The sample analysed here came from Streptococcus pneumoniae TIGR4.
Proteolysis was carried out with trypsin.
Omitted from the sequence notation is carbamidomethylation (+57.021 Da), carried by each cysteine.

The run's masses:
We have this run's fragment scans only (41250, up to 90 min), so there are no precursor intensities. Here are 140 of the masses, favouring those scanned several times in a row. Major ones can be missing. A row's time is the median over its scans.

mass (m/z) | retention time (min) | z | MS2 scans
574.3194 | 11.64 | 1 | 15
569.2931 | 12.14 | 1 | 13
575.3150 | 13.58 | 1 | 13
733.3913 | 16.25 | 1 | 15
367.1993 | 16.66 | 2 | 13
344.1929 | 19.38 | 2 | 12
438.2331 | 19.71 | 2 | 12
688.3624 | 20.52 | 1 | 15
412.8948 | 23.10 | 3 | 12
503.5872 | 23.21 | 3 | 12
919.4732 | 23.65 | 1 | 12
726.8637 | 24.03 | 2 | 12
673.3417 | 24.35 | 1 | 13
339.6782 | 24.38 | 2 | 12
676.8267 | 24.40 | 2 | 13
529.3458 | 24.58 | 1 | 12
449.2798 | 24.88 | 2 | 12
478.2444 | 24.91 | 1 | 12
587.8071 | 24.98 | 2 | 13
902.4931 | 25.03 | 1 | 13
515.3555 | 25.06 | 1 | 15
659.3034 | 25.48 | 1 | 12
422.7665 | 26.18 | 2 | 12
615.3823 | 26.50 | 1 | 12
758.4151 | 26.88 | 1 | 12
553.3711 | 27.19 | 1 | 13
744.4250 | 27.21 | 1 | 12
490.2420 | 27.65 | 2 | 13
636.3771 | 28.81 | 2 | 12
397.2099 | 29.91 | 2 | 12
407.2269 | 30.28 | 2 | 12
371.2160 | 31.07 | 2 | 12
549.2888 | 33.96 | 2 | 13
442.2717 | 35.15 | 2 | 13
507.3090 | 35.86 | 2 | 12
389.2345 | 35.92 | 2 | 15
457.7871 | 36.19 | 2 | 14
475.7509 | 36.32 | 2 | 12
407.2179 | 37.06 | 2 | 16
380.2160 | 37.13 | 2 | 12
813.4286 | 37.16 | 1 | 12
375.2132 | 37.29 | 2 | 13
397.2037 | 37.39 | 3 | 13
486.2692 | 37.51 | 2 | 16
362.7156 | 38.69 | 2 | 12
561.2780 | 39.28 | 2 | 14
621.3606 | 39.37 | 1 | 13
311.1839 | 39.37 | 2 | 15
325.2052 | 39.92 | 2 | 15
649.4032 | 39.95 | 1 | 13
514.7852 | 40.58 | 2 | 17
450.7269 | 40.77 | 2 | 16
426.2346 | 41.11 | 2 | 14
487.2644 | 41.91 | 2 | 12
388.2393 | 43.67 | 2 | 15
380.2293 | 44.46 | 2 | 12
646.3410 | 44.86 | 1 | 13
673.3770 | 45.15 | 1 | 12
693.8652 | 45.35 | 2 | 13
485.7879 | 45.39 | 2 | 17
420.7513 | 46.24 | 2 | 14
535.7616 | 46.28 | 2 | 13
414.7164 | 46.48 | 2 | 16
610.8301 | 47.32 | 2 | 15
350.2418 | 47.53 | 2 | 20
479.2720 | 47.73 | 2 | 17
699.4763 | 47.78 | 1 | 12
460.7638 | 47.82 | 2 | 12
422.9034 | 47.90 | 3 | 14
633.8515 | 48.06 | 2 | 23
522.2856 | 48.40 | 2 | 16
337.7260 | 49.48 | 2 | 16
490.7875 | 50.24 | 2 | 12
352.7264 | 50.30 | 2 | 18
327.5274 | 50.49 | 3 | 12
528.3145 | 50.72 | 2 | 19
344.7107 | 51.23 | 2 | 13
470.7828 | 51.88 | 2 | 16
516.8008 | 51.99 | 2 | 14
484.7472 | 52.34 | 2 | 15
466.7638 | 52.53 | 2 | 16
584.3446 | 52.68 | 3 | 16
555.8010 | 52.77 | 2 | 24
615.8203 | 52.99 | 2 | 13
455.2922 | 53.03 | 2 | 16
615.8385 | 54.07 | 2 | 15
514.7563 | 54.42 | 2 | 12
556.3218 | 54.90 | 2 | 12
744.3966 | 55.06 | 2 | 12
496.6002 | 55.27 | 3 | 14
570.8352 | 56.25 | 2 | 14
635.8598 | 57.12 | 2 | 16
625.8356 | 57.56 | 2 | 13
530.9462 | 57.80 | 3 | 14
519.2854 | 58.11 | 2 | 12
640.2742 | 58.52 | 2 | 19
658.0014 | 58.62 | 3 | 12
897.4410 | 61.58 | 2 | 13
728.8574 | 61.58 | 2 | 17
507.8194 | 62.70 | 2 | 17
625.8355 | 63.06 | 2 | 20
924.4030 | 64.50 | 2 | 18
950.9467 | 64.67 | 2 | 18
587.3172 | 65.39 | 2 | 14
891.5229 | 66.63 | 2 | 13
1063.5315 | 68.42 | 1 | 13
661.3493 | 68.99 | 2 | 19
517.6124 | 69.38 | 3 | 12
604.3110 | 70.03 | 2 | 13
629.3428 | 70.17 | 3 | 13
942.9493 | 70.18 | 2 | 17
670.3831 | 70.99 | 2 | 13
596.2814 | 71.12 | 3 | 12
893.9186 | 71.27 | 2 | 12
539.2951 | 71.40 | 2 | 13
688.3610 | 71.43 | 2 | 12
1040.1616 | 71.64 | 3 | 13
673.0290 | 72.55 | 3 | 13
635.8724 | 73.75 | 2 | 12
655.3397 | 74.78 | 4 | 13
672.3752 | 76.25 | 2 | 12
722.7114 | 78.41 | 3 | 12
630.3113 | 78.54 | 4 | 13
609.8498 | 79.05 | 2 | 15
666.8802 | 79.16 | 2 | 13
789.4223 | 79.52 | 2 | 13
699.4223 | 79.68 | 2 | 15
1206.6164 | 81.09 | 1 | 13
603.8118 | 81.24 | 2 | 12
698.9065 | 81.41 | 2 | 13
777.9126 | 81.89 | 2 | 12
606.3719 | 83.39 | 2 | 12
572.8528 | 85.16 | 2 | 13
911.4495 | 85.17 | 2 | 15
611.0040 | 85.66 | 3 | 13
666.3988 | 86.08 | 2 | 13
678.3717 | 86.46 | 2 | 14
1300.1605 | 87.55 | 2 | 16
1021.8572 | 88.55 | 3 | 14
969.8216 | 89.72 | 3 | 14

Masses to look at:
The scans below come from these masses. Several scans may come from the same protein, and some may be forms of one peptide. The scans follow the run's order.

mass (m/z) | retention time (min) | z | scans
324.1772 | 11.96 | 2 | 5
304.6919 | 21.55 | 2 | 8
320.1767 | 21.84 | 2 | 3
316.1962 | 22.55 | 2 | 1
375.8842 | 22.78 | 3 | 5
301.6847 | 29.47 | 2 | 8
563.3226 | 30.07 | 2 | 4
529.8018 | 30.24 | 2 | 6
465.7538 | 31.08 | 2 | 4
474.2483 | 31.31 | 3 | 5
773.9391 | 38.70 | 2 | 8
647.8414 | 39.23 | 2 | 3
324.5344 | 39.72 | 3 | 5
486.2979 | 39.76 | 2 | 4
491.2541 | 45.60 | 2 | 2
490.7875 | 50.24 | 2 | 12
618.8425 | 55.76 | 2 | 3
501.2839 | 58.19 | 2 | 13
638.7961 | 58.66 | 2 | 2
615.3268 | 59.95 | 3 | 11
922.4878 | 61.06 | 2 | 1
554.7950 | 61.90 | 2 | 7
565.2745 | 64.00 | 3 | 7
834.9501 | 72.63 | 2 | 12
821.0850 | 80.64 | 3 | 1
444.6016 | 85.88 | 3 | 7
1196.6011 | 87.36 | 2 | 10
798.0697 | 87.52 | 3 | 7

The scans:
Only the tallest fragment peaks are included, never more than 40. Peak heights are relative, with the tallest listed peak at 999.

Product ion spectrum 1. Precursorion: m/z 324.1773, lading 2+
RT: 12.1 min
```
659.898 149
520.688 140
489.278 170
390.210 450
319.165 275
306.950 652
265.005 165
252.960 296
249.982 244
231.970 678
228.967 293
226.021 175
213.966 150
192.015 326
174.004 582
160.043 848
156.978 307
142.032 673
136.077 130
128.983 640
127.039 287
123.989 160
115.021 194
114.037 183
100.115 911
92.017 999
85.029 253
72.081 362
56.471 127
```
Fragment ions: imm. V (72.081) | y4 (390.210) | y5 (489.278)
Best candidate: GTVASGR 90%
Source protein: Elongation factor Tu (tuf, P64030)

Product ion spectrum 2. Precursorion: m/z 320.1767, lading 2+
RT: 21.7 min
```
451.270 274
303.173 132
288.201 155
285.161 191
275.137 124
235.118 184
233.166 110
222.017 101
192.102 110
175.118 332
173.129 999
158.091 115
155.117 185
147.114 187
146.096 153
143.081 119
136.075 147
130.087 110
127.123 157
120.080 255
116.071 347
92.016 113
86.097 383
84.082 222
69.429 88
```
Fragment ions: none
Best candidate: unknown

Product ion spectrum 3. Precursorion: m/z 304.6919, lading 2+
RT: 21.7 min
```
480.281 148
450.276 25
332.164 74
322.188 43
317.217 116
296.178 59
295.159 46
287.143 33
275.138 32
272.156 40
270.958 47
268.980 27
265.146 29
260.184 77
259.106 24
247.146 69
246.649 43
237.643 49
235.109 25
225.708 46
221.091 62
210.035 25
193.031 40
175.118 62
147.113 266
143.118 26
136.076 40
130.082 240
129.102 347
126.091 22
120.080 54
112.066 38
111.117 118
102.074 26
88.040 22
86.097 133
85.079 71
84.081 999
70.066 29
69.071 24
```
Fragment ions: none
Best candidate: not identified

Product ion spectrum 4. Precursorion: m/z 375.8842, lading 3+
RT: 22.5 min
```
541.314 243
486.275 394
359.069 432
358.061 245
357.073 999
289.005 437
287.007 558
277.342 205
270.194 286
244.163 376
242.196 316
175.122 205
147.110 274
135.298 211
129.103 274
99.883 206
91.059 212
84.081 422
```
Fragment ions: imm. K-17 (84.081) | y1-18 (129.103) | y1 (147.110) | b3-18^2+ (175.122) | a2 (242.196) | y2 (244.163) | b2 (270.194) | y4 (486.275) | b5 (541.314)
Best candidate: RLPSSVNQPK 99%
Source protein: Elongation factor Tu (tuf, P64030)

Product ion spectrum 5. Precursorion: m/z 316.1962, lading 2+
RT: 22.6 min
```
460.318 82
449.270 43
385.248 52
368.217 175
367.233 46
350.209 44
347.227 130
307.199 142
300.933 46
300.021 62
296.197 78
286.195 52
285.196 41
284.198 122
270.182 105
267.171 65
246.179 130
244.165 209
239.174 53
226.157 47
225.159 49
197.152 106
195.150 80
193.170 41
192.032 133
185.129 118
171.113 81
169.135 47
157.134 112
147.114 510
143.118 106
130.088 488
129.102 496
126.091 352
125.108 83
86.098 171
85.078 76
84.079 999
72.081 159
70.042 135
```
Fragment ions: none
Best candidate: unidentified

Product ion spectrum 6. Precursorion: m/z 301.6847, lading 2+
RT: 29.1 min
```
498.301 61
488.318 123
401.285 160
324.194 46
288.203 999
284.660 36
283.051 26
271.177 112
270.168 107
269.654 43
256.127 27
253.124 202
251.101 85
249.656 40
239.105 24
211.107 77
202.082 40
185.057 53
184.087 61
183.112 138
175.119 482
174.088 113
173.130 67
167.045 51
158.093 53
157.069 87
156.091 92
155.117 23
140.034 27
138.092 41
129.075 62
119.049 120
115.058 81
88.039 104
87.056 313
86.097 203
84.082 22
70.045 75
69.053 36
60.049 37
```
Fragment ions: none
Best candidate: not identified

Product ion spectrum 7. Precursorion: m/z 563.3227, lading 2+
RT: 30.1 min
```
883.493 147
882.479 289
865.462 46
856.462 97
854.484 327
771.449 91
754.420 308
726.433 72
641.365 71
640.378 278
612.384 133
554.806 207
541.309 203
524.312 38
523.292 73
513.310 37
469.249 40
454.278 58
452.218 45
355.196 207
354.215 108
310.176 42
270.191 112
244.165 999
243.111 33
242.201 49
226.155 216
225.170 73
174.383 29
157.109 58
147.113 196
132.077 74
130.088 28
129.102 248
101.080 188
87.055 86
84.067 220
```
Same neutral mass as scan 4, at another charge, but 8 min later. Recurring here: scan 4's b2, b5, y1 and y2.
Fragment ions: imm. N (87.055) | y1-18 (129.102) | y1-17 (130.088) | y1 (147.113) | y2-18 (226.155) | a2 (242.201) | NQ internal (243.111) | y2 (244.165) | b2 (270.191) | y3-18 (354.215) | y3-17 (355.196) | b4 (454.278) | a5 (513.310) | b5 (541.309) | precursor-17^2+ (554.806) | a6 (612.384) | b6 (640.378) | b7 (754.420) | a8 (854.484) | b8 (882.479)
Best candidate: RLPSSVNQPK 99%
Source protein: Elongation factor Tu (tuf, P64030)

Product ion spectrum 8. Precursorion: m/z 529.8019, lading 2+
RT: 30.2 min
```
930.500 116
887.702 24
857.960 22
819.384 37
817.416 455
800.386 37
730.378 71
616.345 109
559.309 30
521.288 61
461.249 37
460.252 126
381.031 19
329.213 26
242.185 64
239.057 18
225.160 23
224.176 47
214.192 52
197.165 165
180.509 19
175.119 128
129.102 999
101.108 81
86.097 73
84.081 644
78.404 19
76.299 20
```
Fragment ions: imm. K-17 (84.081) | imm. L/I (86.097) | a1 (101.108) | y1 (175.119) | a2 (214.192) | b2-18 (224.176) | b2-17 (225.160) | b2 (242.185) | b3 (329.213) | y4 (460.252) | precursor-17^2+ (521.288) | y5 (559.309) | y6 (616.345) | y7 (730.378) | y8-17 (800.386) | y8 (817.416) | y9 (930.500)
Best candidate: KISNGVGVER 99%
Source protein: Large ribosomal subunit protein bL19 (rplS, Q97QC6)

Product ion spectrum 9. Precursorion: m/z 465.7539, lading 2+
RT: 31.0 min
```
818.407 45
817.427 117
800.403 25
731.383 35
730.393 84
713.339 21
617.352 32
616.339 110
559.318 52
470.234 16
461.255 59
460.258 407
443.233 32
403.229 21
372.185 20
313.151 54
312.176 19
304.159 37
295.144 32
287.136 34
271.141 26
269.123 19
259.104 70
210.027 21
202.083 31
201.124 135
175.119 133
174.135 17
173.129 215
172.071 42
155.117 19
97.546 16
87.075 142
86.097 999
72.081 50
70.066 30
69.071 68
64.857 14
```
Against scan 8, the neutral mass is about 128.10 Da lighter. The peaks in common include scan 8's y1, y4, y5, y6, y7 and y8. Moved by the same mass: that scan's b3 to 201.124 (b2 here).
Fragment ions: imm. V (72.081) | imm. L/I (86.097) | NG internal (172.071) | a2 (173.129) | a2 isotope (174.135) | y1 (175.119) | b2 (201.124) | SN internal (202.083) | SNG internal (259.104) | NGV internal (271.141) | y2-17 (287.136) | y2 (304.159) | b4 (372.185) | y3 (403.229) | y4-17 (443.233) | y4 (460.258) | y5 (559.318) | y6 (616.339) | y7 (730.393) | y8-17 (800.403) | y8 (817.427)
Best candidate: ISNGVGVER 99%
Source protein: Large ribosomal subunit protein bL19 (rplS, Q97QC6)

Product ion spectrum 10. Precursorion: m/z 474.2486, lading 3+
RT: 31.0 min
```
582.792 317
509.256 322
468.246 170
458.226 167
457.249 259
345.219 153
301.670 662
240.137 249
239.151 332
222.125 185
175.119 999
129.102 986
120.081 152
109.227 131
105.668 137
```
Fragment ions: none
Best candidate: not identified

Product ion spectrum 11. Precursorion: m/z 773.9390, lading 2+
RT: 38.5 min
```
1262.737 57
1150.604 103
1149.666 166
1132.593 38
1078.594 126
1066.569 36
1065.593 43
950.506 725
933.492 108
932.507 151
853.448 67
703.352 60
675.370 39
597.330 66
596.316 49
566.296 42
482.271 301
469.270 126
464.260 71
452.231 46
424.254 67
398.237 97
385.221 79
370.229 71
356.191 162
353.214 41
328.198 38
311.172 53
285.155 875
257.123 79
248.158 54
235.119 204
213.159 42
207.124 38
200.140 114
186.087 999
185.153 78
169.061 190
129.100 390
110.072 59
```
Fragment ions: imm. H (110.072) | b2-17 (169.061) | b2 (186.087) | AK internal (200.140) | PH-28 internal (207.124) | VI internal (213.159) | PH internal (235.119) | y2 (248.158) | b3 (285.155) | y3 (385.221) | b4 (398.237) | y4-18 (464.260) | b5 (469.270) | y4 (482.271) | PGSINP internal (566.296) | y5 (596.316) | y8 (853.448) | y9-18 (932.507) | y9-17 (933.492) | y9 (950.506) | b11 (1065.593) | y10 (1078.594) | y11-17 (1132.593) | y12 (1262.737)
Best candidate: GQVIAKPGSINPHTK 99%
Source protein: Elongation factor Tu (tuf, P64030)

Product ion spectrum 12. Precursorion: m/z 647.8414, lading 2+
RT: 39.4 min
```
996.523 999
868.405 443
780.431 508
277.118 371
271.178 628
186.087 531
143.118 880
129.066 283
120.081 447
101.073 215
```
Fragment ions: a2 (101.073) | b2 (129.066) | b3 (186.087) | y6 (780.431) | y8 (996.523)
Best candidate: GAGISENYTVRK 90%
Source protein: Large ribosomal subunit protein bL19 (rplS, Q97QC6)

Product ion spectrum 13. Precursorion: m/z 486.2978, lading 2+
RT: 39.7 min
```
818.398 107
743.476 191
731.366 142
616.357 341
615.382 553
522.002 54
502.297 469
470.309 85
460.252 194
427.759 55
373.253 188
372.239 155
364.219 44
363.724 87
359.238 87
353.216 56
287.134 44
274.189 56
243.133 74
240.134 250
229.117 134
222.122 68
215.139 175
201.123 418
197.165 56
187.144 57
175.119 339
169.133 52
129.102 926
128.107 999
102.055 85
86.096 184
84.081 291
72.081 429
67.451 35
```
Fragment ions: imm. V (72.081) | imm. K-17 (84.081) | imm. L/I (86.096) | imm. E (102.055) | y1 (175.119) | a2 (201.123) | IE-28 internal (215.139) | b2 (229.117) | IE internal (243.133) | y2 (274.189) | y6-17^2+ (363.724) | y6^2+ (372.239) | y3 (373.253) | y7-18^2+ (427.759) | y4 (502.297) | y5 (615.382) | y6 (743.476)
Best candidate: VEKIEVVR 99%
Source protein: Large ribosomal subunit protein bL19 (rplS, Q97QC6)

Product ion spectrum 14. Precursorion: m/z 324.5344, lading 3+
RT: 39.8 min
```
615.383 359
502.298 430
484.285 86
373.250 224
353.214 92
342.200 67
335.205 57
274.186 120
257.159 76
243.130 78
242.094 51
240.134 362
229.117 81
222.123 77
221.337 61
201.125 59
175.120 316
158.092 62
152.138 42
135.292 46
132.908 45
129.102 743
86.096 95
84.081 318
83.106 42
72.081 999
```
Same neutral mass as scan 13, at another charge and at about the same time. Shared peaks include scan 13's b2, y1, y2, y3, y4 and y5.
Fragment ions: imm. V (72.081) | imm. K-17 (84.081) | imm. L/I (86.096) | y1-17 (158.092) | y1 (175.120) | a2 (201.125) | b2 (229.117) | y2-17 (257.159) | y2 (274.186) | IEV internal (342.200) | y3 (373.250) | y4-18 (484.285) | y4 (502.298) | y5 (615.383)
Best candidate: VEKIEVVR 99%
Source protein: Large ribosomal subunit protein bL19 (rplS, Q97QC6)

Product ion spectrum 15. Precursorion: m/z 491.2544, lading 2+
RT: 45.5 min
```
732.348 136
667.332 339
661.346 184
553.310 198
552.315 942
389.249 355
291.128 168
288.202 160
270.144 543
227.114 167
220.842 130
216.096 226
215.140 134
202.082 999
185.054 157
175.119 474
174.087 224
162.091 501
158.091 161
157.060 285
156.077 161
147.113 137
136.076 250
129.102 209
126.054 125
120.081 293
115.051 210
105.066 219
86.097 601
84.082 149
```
Fragment ions: imm. L/I (86.097) | imm. Y (136.076) | y1-17 (158.091) | a2 (174.087) | y1 (175.119) | b2-17 (185.054) | b2 (202.082) | TI internal (215.140) | y2 (288.202) | y3 (389.249) | y4 (552.315) | y5 (667.332)
Best candidate: SNLDYTIR 99%
Source protein: Threonine dehydratase (SP_0454, A0A0H2UNT1)

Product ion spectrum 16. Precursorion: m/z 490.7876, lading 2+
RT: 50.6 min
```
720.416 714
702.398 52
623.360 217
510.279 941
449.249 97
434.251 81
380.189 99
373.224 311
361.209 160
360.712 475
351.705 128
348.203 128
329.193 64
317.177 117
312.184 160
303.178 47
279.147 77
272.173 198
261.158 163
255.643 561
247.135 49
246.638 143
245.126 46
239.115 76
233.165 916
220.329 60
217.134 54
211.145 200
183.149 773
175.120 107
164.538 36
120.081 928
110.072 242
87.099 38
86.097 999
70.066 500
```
Fragment ions: imm. P (70.066) | imm. L/I (86.097) | imm. L/I isotope (87.099) | imm. H (110.072) | imm. F (120.081) | y1 (175.120) | PI-28 internal (183.149) | PI internal (211.145) | a2 (233.165) | HT internal (239.115) | y4-18^2+ (246.638) | y4^2+ (255.643) | b2 (261.158) | y2 (272.173) | y5-18^2+ (303.178) | y5^2+ (312.184) | PIH internal (348.203) | y6-18^2+ (351.705) | y6^2+ (360.712) | y3 (373.224) | y7^2+ (434.251) | PIHT internal (449.249) | y4 (510.279) | y5 (623.360) | y6-18 (702.398) | y6 (720.416)
Best candidate: IFPIHTPR 99%
Source protein: Large ribosomal subunit protein bL19 (rplS, Q97QC6)

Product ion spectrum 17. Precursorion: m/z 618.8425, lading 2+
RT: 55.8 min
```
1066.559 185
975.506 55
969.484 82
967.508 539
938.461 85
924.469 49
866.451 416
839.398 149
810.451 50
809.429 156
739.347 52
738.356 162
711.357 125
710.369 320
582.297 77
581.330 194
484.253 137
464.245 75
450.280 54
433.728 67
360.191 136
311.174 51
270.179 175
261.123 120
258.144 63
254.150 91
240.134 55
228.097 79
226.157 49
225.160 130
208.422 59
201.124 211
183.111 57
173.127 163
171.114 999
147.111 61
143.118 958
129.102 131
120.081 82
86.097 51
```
Fragment ions: imm. F (120.081) | y1-18 (129.102) | a2 (143.118) | y1 (147.111) | b2 (171.114) | VT-28 internal (173.127) | VT-18 internal (183.111) | VT internal (201.124) | VTG-18 internal (240.134) | VTG internal (258.144) | b3 (270.179) | y7^2+ (433.728) | y3 (450.280) | y8^2+ (484.253) | y4 (581.330) | y5 (710.369) | y6 (809.429) | y7 (866.451) | y8 (967.508) | y9 (1066.559)
Best candidate: AVVTGVEMFRK 99%
Source protein: Elongation factor Tu (tuf, P64030)

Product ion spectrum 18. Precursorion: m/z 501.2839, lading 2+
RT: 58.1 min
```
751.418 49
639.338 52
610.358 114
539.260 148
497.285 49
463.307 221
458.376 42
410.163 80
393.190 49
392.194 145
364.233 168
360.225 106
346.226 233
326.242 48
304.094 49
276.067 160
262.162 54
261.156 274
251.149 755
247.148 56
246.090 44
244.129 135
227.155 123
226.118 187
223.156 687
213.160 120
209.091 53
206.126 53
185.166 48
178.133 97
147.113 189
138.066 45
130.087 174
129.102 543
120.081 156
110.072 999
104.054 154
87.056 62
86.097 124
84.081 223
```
Fragment ions: imm. K-17 (84.081) | imm. L/I (86.097) | imm. N (87.056) | imm. M (104.054) | imm. H (110.072) | imm. F (120.081) | y1-18 (129.102) | y1-17 (130.087) | y1 (147.113) | IV-28 internal (185.166) | IV internal (213.160) | a2 (223.156) | y2-17 (244.129) | MN internal (246.090) | b2 (251.149) | y2 (261.156) | LIV internal (326.242) | b3-18 (346.226) | IVF internal (360.225) | b3 (364.233) | y3 (392.194) | b4 (463.307) | y4 (539.260) | y6 (751.418)
Best candidate: HLIVFMNK 99%
Source protein: Elongation factor Tu (tuf, P64030)

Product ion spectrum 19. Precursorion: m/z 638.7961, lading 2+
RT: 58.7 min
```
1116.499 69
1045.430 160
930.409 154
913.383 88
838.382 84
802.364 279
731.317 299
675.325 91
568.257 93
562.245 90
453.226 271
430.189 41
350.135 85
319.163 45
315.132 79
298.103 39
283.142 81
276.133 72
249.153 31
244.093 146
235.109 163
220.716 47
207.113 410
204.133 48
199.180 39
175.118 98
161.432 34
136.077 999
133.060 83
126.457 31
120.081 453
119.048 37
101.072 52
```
Fragment ions: a2 (101.072) | imm. F (120.081) | imm. Y (136.077) | y2 (204.133) | DQ internal (244.093) | b3 (276.133) | y3 (319.163) | y4-17 (430.189) | y5 (562.245) | y6 (675.325) | y7 (838.382)
Best candidate: GAFYYLDQDGK 99%
Source protein: Putative endo-beta-N-acetylglucosaminidase (lytB, P59205)

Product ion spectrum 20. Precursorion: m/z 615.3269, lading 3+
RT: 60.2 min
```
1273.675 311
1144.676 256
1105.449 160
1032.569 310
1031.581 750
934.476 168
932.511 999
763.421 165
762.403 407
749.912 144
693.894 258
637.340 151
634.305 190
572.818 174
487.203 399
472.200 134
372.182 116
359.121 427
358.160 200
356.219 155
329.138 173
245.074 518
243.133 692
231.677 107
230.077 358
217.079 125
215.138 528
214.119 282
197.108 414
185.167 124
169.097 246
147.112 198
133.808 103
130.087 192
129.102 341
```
Fragment ions: y1-18 (129.102) | y1-17 (130.087) | y1 (147.112) | b2 (214.119) | IEI internal (356.219) | DEI internal (358.160) | NDE internal (359.121) | DEIE internal (487.203) | y5 (634.305) | y12^2+ (693.894) | y13-17^2+ (749.912) | y6 (762.403) | y8 (932.511) | y9 (1031.581) | y10 (1144.676) | y11 (1273.675)
Best candidate: VNDEIEIVGIKEETQK 99%
Source protein: Elongation factor Tu (tuf, P64030)

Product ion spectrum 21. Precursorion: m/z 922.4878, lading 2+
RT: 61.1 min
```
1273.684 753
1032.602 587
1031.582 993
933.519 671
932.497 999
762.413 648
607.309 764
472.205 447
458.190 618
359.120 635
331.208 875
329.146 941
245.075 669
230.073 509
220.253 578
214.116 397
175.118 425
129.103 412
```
The same neutral mass as scan 20, at another charge. The peaks in common include that scan's b2, y6, y8, y9 and y11.
Fragment ions: y1-18 (129.103) | b2 (214.116) | DE internal (245.075) | b3 (329.146) | NDE internal (359.120) | b4 (458.190) | NDEI internal (472.205) | y6 (762.413) | y8 (932.497) | y9 (1031.582) | y11 (1273.684)
Best candidate: VNDEIEIVGIKEETQK 90%
Source protein: Elongation factor Tu (tuf, P64030)

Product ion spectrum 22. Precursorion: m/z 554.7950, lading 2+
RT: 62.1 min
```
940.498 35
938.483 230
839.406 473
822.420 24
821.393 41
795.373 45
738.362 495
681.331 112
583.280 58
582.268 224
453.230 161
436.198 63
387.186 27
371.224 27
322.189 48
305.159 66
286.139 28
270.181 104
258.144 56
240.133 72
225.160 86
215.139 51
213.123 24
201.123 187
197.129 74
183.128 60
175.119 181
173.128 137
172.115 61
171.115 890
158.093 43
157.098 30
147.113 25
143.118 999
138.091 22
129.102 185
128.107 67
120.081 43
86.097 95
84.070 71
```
Compared with scan 17, the neutral mass is about 128.10 Da lighter. Recurring here: scan 17's b2 and b3. Shifted by that mass: scan 17's y3 to 322.189 (y2 here), y4 to 453.230 (y3 here), y5 to 582.268 (y4 here), y6 to 681.331 (y5 here), y7 to 738.362 (y6 here).
Fragment ions: imm. F (120.081) | GV-28 internal (129.102) | a2 (143.118) | GV internal (157.098) | y1-17 (158.093) | b2 (171.115) | VT-28 internal (173.128) | y1 (175.119) | VT internal (201.123) | VTG-18 internal (240.133) | VTG internal (258.144) | b3 (270.181) | GVE internal (286.139) | y2-17 (305.159) | y2 (322.189) | b4 (371.224) | TGVE internal (387.186) | y3-17 (436.198) | y3 (453.230) | y4 (582.268) | y5 (681.331) | y6 (738.362) | y7-18 (821.393) | y7 (839.406) | y8 (938.483)
Best candidate: AVVTGVEMFR 99%
Source protein: Elongation factor Tu (tuf, P64030)

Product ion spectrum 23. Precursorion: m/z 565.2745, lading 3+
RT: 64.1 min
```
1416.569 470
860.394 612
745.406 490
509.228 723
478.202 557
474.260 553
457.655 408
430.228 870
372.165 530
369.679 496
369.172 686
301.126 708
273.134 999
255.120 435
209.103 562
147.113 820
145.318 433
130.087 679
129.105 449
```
Fragment ions: y1-17 (130.087) | y1 (147.113) | AH internal (209.103) | b4^2+ (255.120) | a2 (273.134) | b2 (301.126) | b6^2+ (369.172) | b3 (372.165) | PGHAD internal (478.202) | b4 (509.228)
Best candidate: HYAHIDAPGHADYVK 90%
Source protein: Elongation factor Tu (tuf, P64030)

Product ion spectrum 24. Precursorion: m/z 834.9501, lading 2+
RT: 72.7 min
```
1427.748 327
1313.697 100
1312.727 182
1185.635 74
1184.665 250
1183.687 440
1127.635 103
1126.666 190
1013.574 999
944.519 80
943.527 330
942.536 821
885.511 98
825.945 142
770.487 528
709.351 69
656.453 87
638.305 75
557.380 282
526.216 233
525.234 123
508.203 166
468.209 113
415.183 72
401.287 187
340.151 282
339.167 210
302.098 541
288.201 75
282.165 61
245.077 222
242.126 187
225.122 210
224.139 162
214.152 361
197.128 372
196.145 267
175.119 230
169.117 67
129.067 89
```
Fragment ions: AG internal (129.067) | y1 (175.119) | a2 (214.152) | b2-18 (224.139) | b2-17 (225.122) | DE internal (245.077) | y2 (288.201) | DEG internal (302.098) | b3-18 (339.167) | b3-17 (340.151) | y3 (401.287) | LDEG internal (415.183) | b4-18 (468.209) | b5-18 (525.234) | b5-17 (526.216) | y5 (557.380) | b6-18 (638.305) | y6 (656.453) | b7-18 (709.351) | y7 (770.487) | precursor-18^2+ (825.945) | y8 (885.511) | y9 (942.536) | y10 (1013.574) | y11 (1126.666) | y12 (1183.687) | y13 (1312.727) | y14 (1427.748)
Best candidate: QLDEGLAGDNVGVLLR 99%
Source protein: Elongation factor Tu (tuf, P64030)

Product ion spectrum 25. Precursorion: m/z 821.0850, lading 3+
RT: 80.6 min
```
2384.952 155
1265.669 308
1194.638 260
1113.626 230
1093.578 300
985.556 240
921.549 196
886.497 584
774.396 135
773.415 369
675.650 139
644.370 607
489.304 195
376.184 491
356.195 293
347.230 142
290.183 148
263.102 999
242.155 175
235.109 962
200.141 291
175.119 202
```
Fragment ions: none
Best candidate: not identified
Some peaks fit a peptide that may have been co-isolated: NLQAQDYDASQIQVLEGLEAVR [z=3] - y1 (175.119) | b3 (356.195) | y6 (644.370) | y7 (773.415) | y8 (886.497) | y10 (1113.626)

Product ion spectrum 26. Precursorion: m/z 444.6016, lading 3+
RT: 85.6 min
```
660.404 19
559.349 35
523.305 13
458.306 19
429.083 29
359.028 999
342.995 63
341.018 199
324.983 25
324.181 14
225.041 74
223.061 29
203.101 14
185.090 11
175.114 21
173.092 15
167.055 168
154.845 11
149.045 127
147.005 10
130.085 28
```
Fragment ions: b2-18 (185.090) | b2 (203.101) | y4 (458.306) | y5 (559.349) | y6 (660.404)
Best candidate: TTLTAAITTVLAR 90%
Source protein: Elongation factor Tu (tuf, P64030)

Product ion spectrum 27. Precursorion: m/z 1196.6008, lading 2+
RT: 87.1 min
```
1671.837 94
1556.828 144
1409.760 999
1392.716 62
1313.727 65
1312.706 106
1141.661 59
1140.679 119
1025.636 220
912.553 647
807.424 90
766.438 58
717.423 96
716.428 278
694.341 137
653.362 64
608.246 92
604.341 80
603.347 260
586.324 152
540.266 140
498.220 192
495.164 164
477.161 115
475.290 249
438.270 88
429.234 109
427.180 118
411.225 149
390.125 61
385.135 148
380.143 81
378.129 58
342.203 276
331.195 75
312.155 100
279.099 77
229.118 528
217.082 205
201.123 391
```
Fragment ions: a2 (201.123) | SE internal (217.082) | b2 (229.118) | YD internal (279.099) | b3 (342.203) | SEY internal (380.143) | PGDD internal (385.135) | b4-18 (411.225) | b4 (429.234) | PVIQ internal (438.270) | y5 (475.290) | PGDDL internal (498.220) | b5-18 (540.266) | y6-17 (586.324) | y6 (603.347) | y7 (716.428) | y9 (912.553) | y10 (1025.636) | y11 (1140.679) | y13 (1312.706) | y14-17 (1392.716) | y14 (1409.760) | y15 (1556.828) | y16 (1671.837)
Best candidate: DLLSEYDFPGDDLPVIQGSALK 99%
Source protein: Elongation factor Tu (tuf, P64030)

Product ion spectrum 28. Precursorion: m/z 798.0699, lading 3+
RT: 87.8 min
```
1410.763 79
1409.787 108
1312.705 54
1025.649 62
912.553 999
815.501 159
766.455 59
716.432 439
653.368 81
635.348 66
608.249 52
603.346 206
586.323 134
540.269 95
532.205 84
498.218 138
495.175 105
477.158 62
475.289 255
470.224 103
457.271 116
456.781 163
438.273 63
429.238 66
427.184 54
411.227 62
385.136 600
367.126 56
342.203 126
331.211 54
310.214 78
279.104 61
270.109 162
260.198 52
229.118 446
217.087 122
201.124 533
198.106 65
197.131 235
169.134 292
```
Same neutral mass as scan 27, in a different charge state. Shared peaks include that scan's b4, y5, y6, y7, y9, y10, y13 and y14.
Fragment ions: PV-28 internal (169.134) | PV internal (197.131) | a2 (201.124) | b2 (229.118) | y2 (260.198) | PGD internal (270.109) | LPV internal (310.214) | b3 (342.203) | PGDD internal (385.136) | b4-18 (411.227) | b4 (429.238) | PVIQ internal (438.273) | y9^2+ (456.781) | y5-18 (457.271) | y5 (475.289) | SEYD internal (495.175) | PGDDL internal (498.218) | b5-18 (540.269) | y6-17 (586.323) | y6 (603.346) | y7 (716.432) | y8 (815.501) | y9 (912.553) | y10 (1025.649) | y13 (1312.705) | y14 (1409.787)
Best candidate: DLLSEYDFPGDDLPVIQGSALK 99%
Source protein: Elongation factor Tu (tuf, P64030)

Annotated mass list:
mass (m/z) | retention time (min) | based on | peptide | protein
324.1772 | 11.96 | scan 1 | GTVASGR | tuf
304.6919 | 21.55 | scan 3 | unknown | -
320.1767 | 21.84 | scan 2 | unknown | -
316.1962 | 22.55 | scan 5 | unknown | -
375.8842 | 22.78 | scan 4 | RLPSSVNQPK | tuf
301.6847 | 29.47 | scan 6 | unknown | -
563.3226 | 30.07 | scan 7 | RLPSSVNQPK | tuf
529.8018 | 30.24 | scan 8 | KISNGVGVER | rplS
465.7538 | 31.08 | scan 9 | ISNGVGVER | rplS
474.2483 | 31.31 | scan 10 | unknown | -
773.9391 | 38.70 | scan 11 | GQVIAKPGSINPHTK | tuf
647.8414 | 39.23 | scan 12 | GAGISENYTVRK | rplS
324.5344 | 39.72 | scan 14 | VEKIEVVR | rplS
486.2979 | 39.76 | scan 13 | VEKIEVVR | rplS
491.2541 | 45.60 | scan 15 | SNLDYTIR | Threonine dehydratase (A0A0H2UNT1)
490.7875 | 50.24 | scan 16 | IFPIHTPR | rplS
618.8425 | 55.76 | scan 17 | AVVTGVEMFRK | tuf
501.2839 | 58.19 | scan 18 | HLIVFMNK | tuf
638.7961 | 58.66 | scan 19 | GAFYYLDQDGK | lytB
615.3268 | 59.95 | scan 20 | VNDEIEIVGIKEETQK | tuf
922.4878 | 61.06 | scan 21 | VNDEIEIVGIKEETQK | tuf
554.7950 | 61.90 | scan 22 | AVVTGVEMFR | tuf
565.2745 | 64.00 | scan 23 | HYAHIDAPGHADYVK | tuf
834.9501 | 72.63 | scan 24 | QLDEGLAGDNVGVLLR | tuf
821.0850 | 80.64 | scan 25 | unknown | -
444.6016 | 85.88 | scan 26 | TTLTAAITTVLAR | tuf
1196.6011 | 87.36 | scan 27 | DLLSEYDFPGDDLPVIQGSALK | tuf
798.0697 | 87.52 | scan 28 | DLLSEYDFPGDDLPVIQGSALK | tuf

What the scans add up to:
- Scans 1, 4, 7, 11, 17, 18, 20, 21, 22, 23, 24, 26, 27 and 28: 11 peptides of Elongation factor Tu (tuf, P64030). These scans cover residues 26-48, 79-93, 133-140, 159-180, 228-234, 242-284 and 294-308 of its 398 residues.
- Scans 8, 9, 12, 13, 14 and 16: 5 peptides of Large ribosomal subunit protein bL19 (rplS, Q97QC6). These scans cover residues 52-88 of its 115 residues.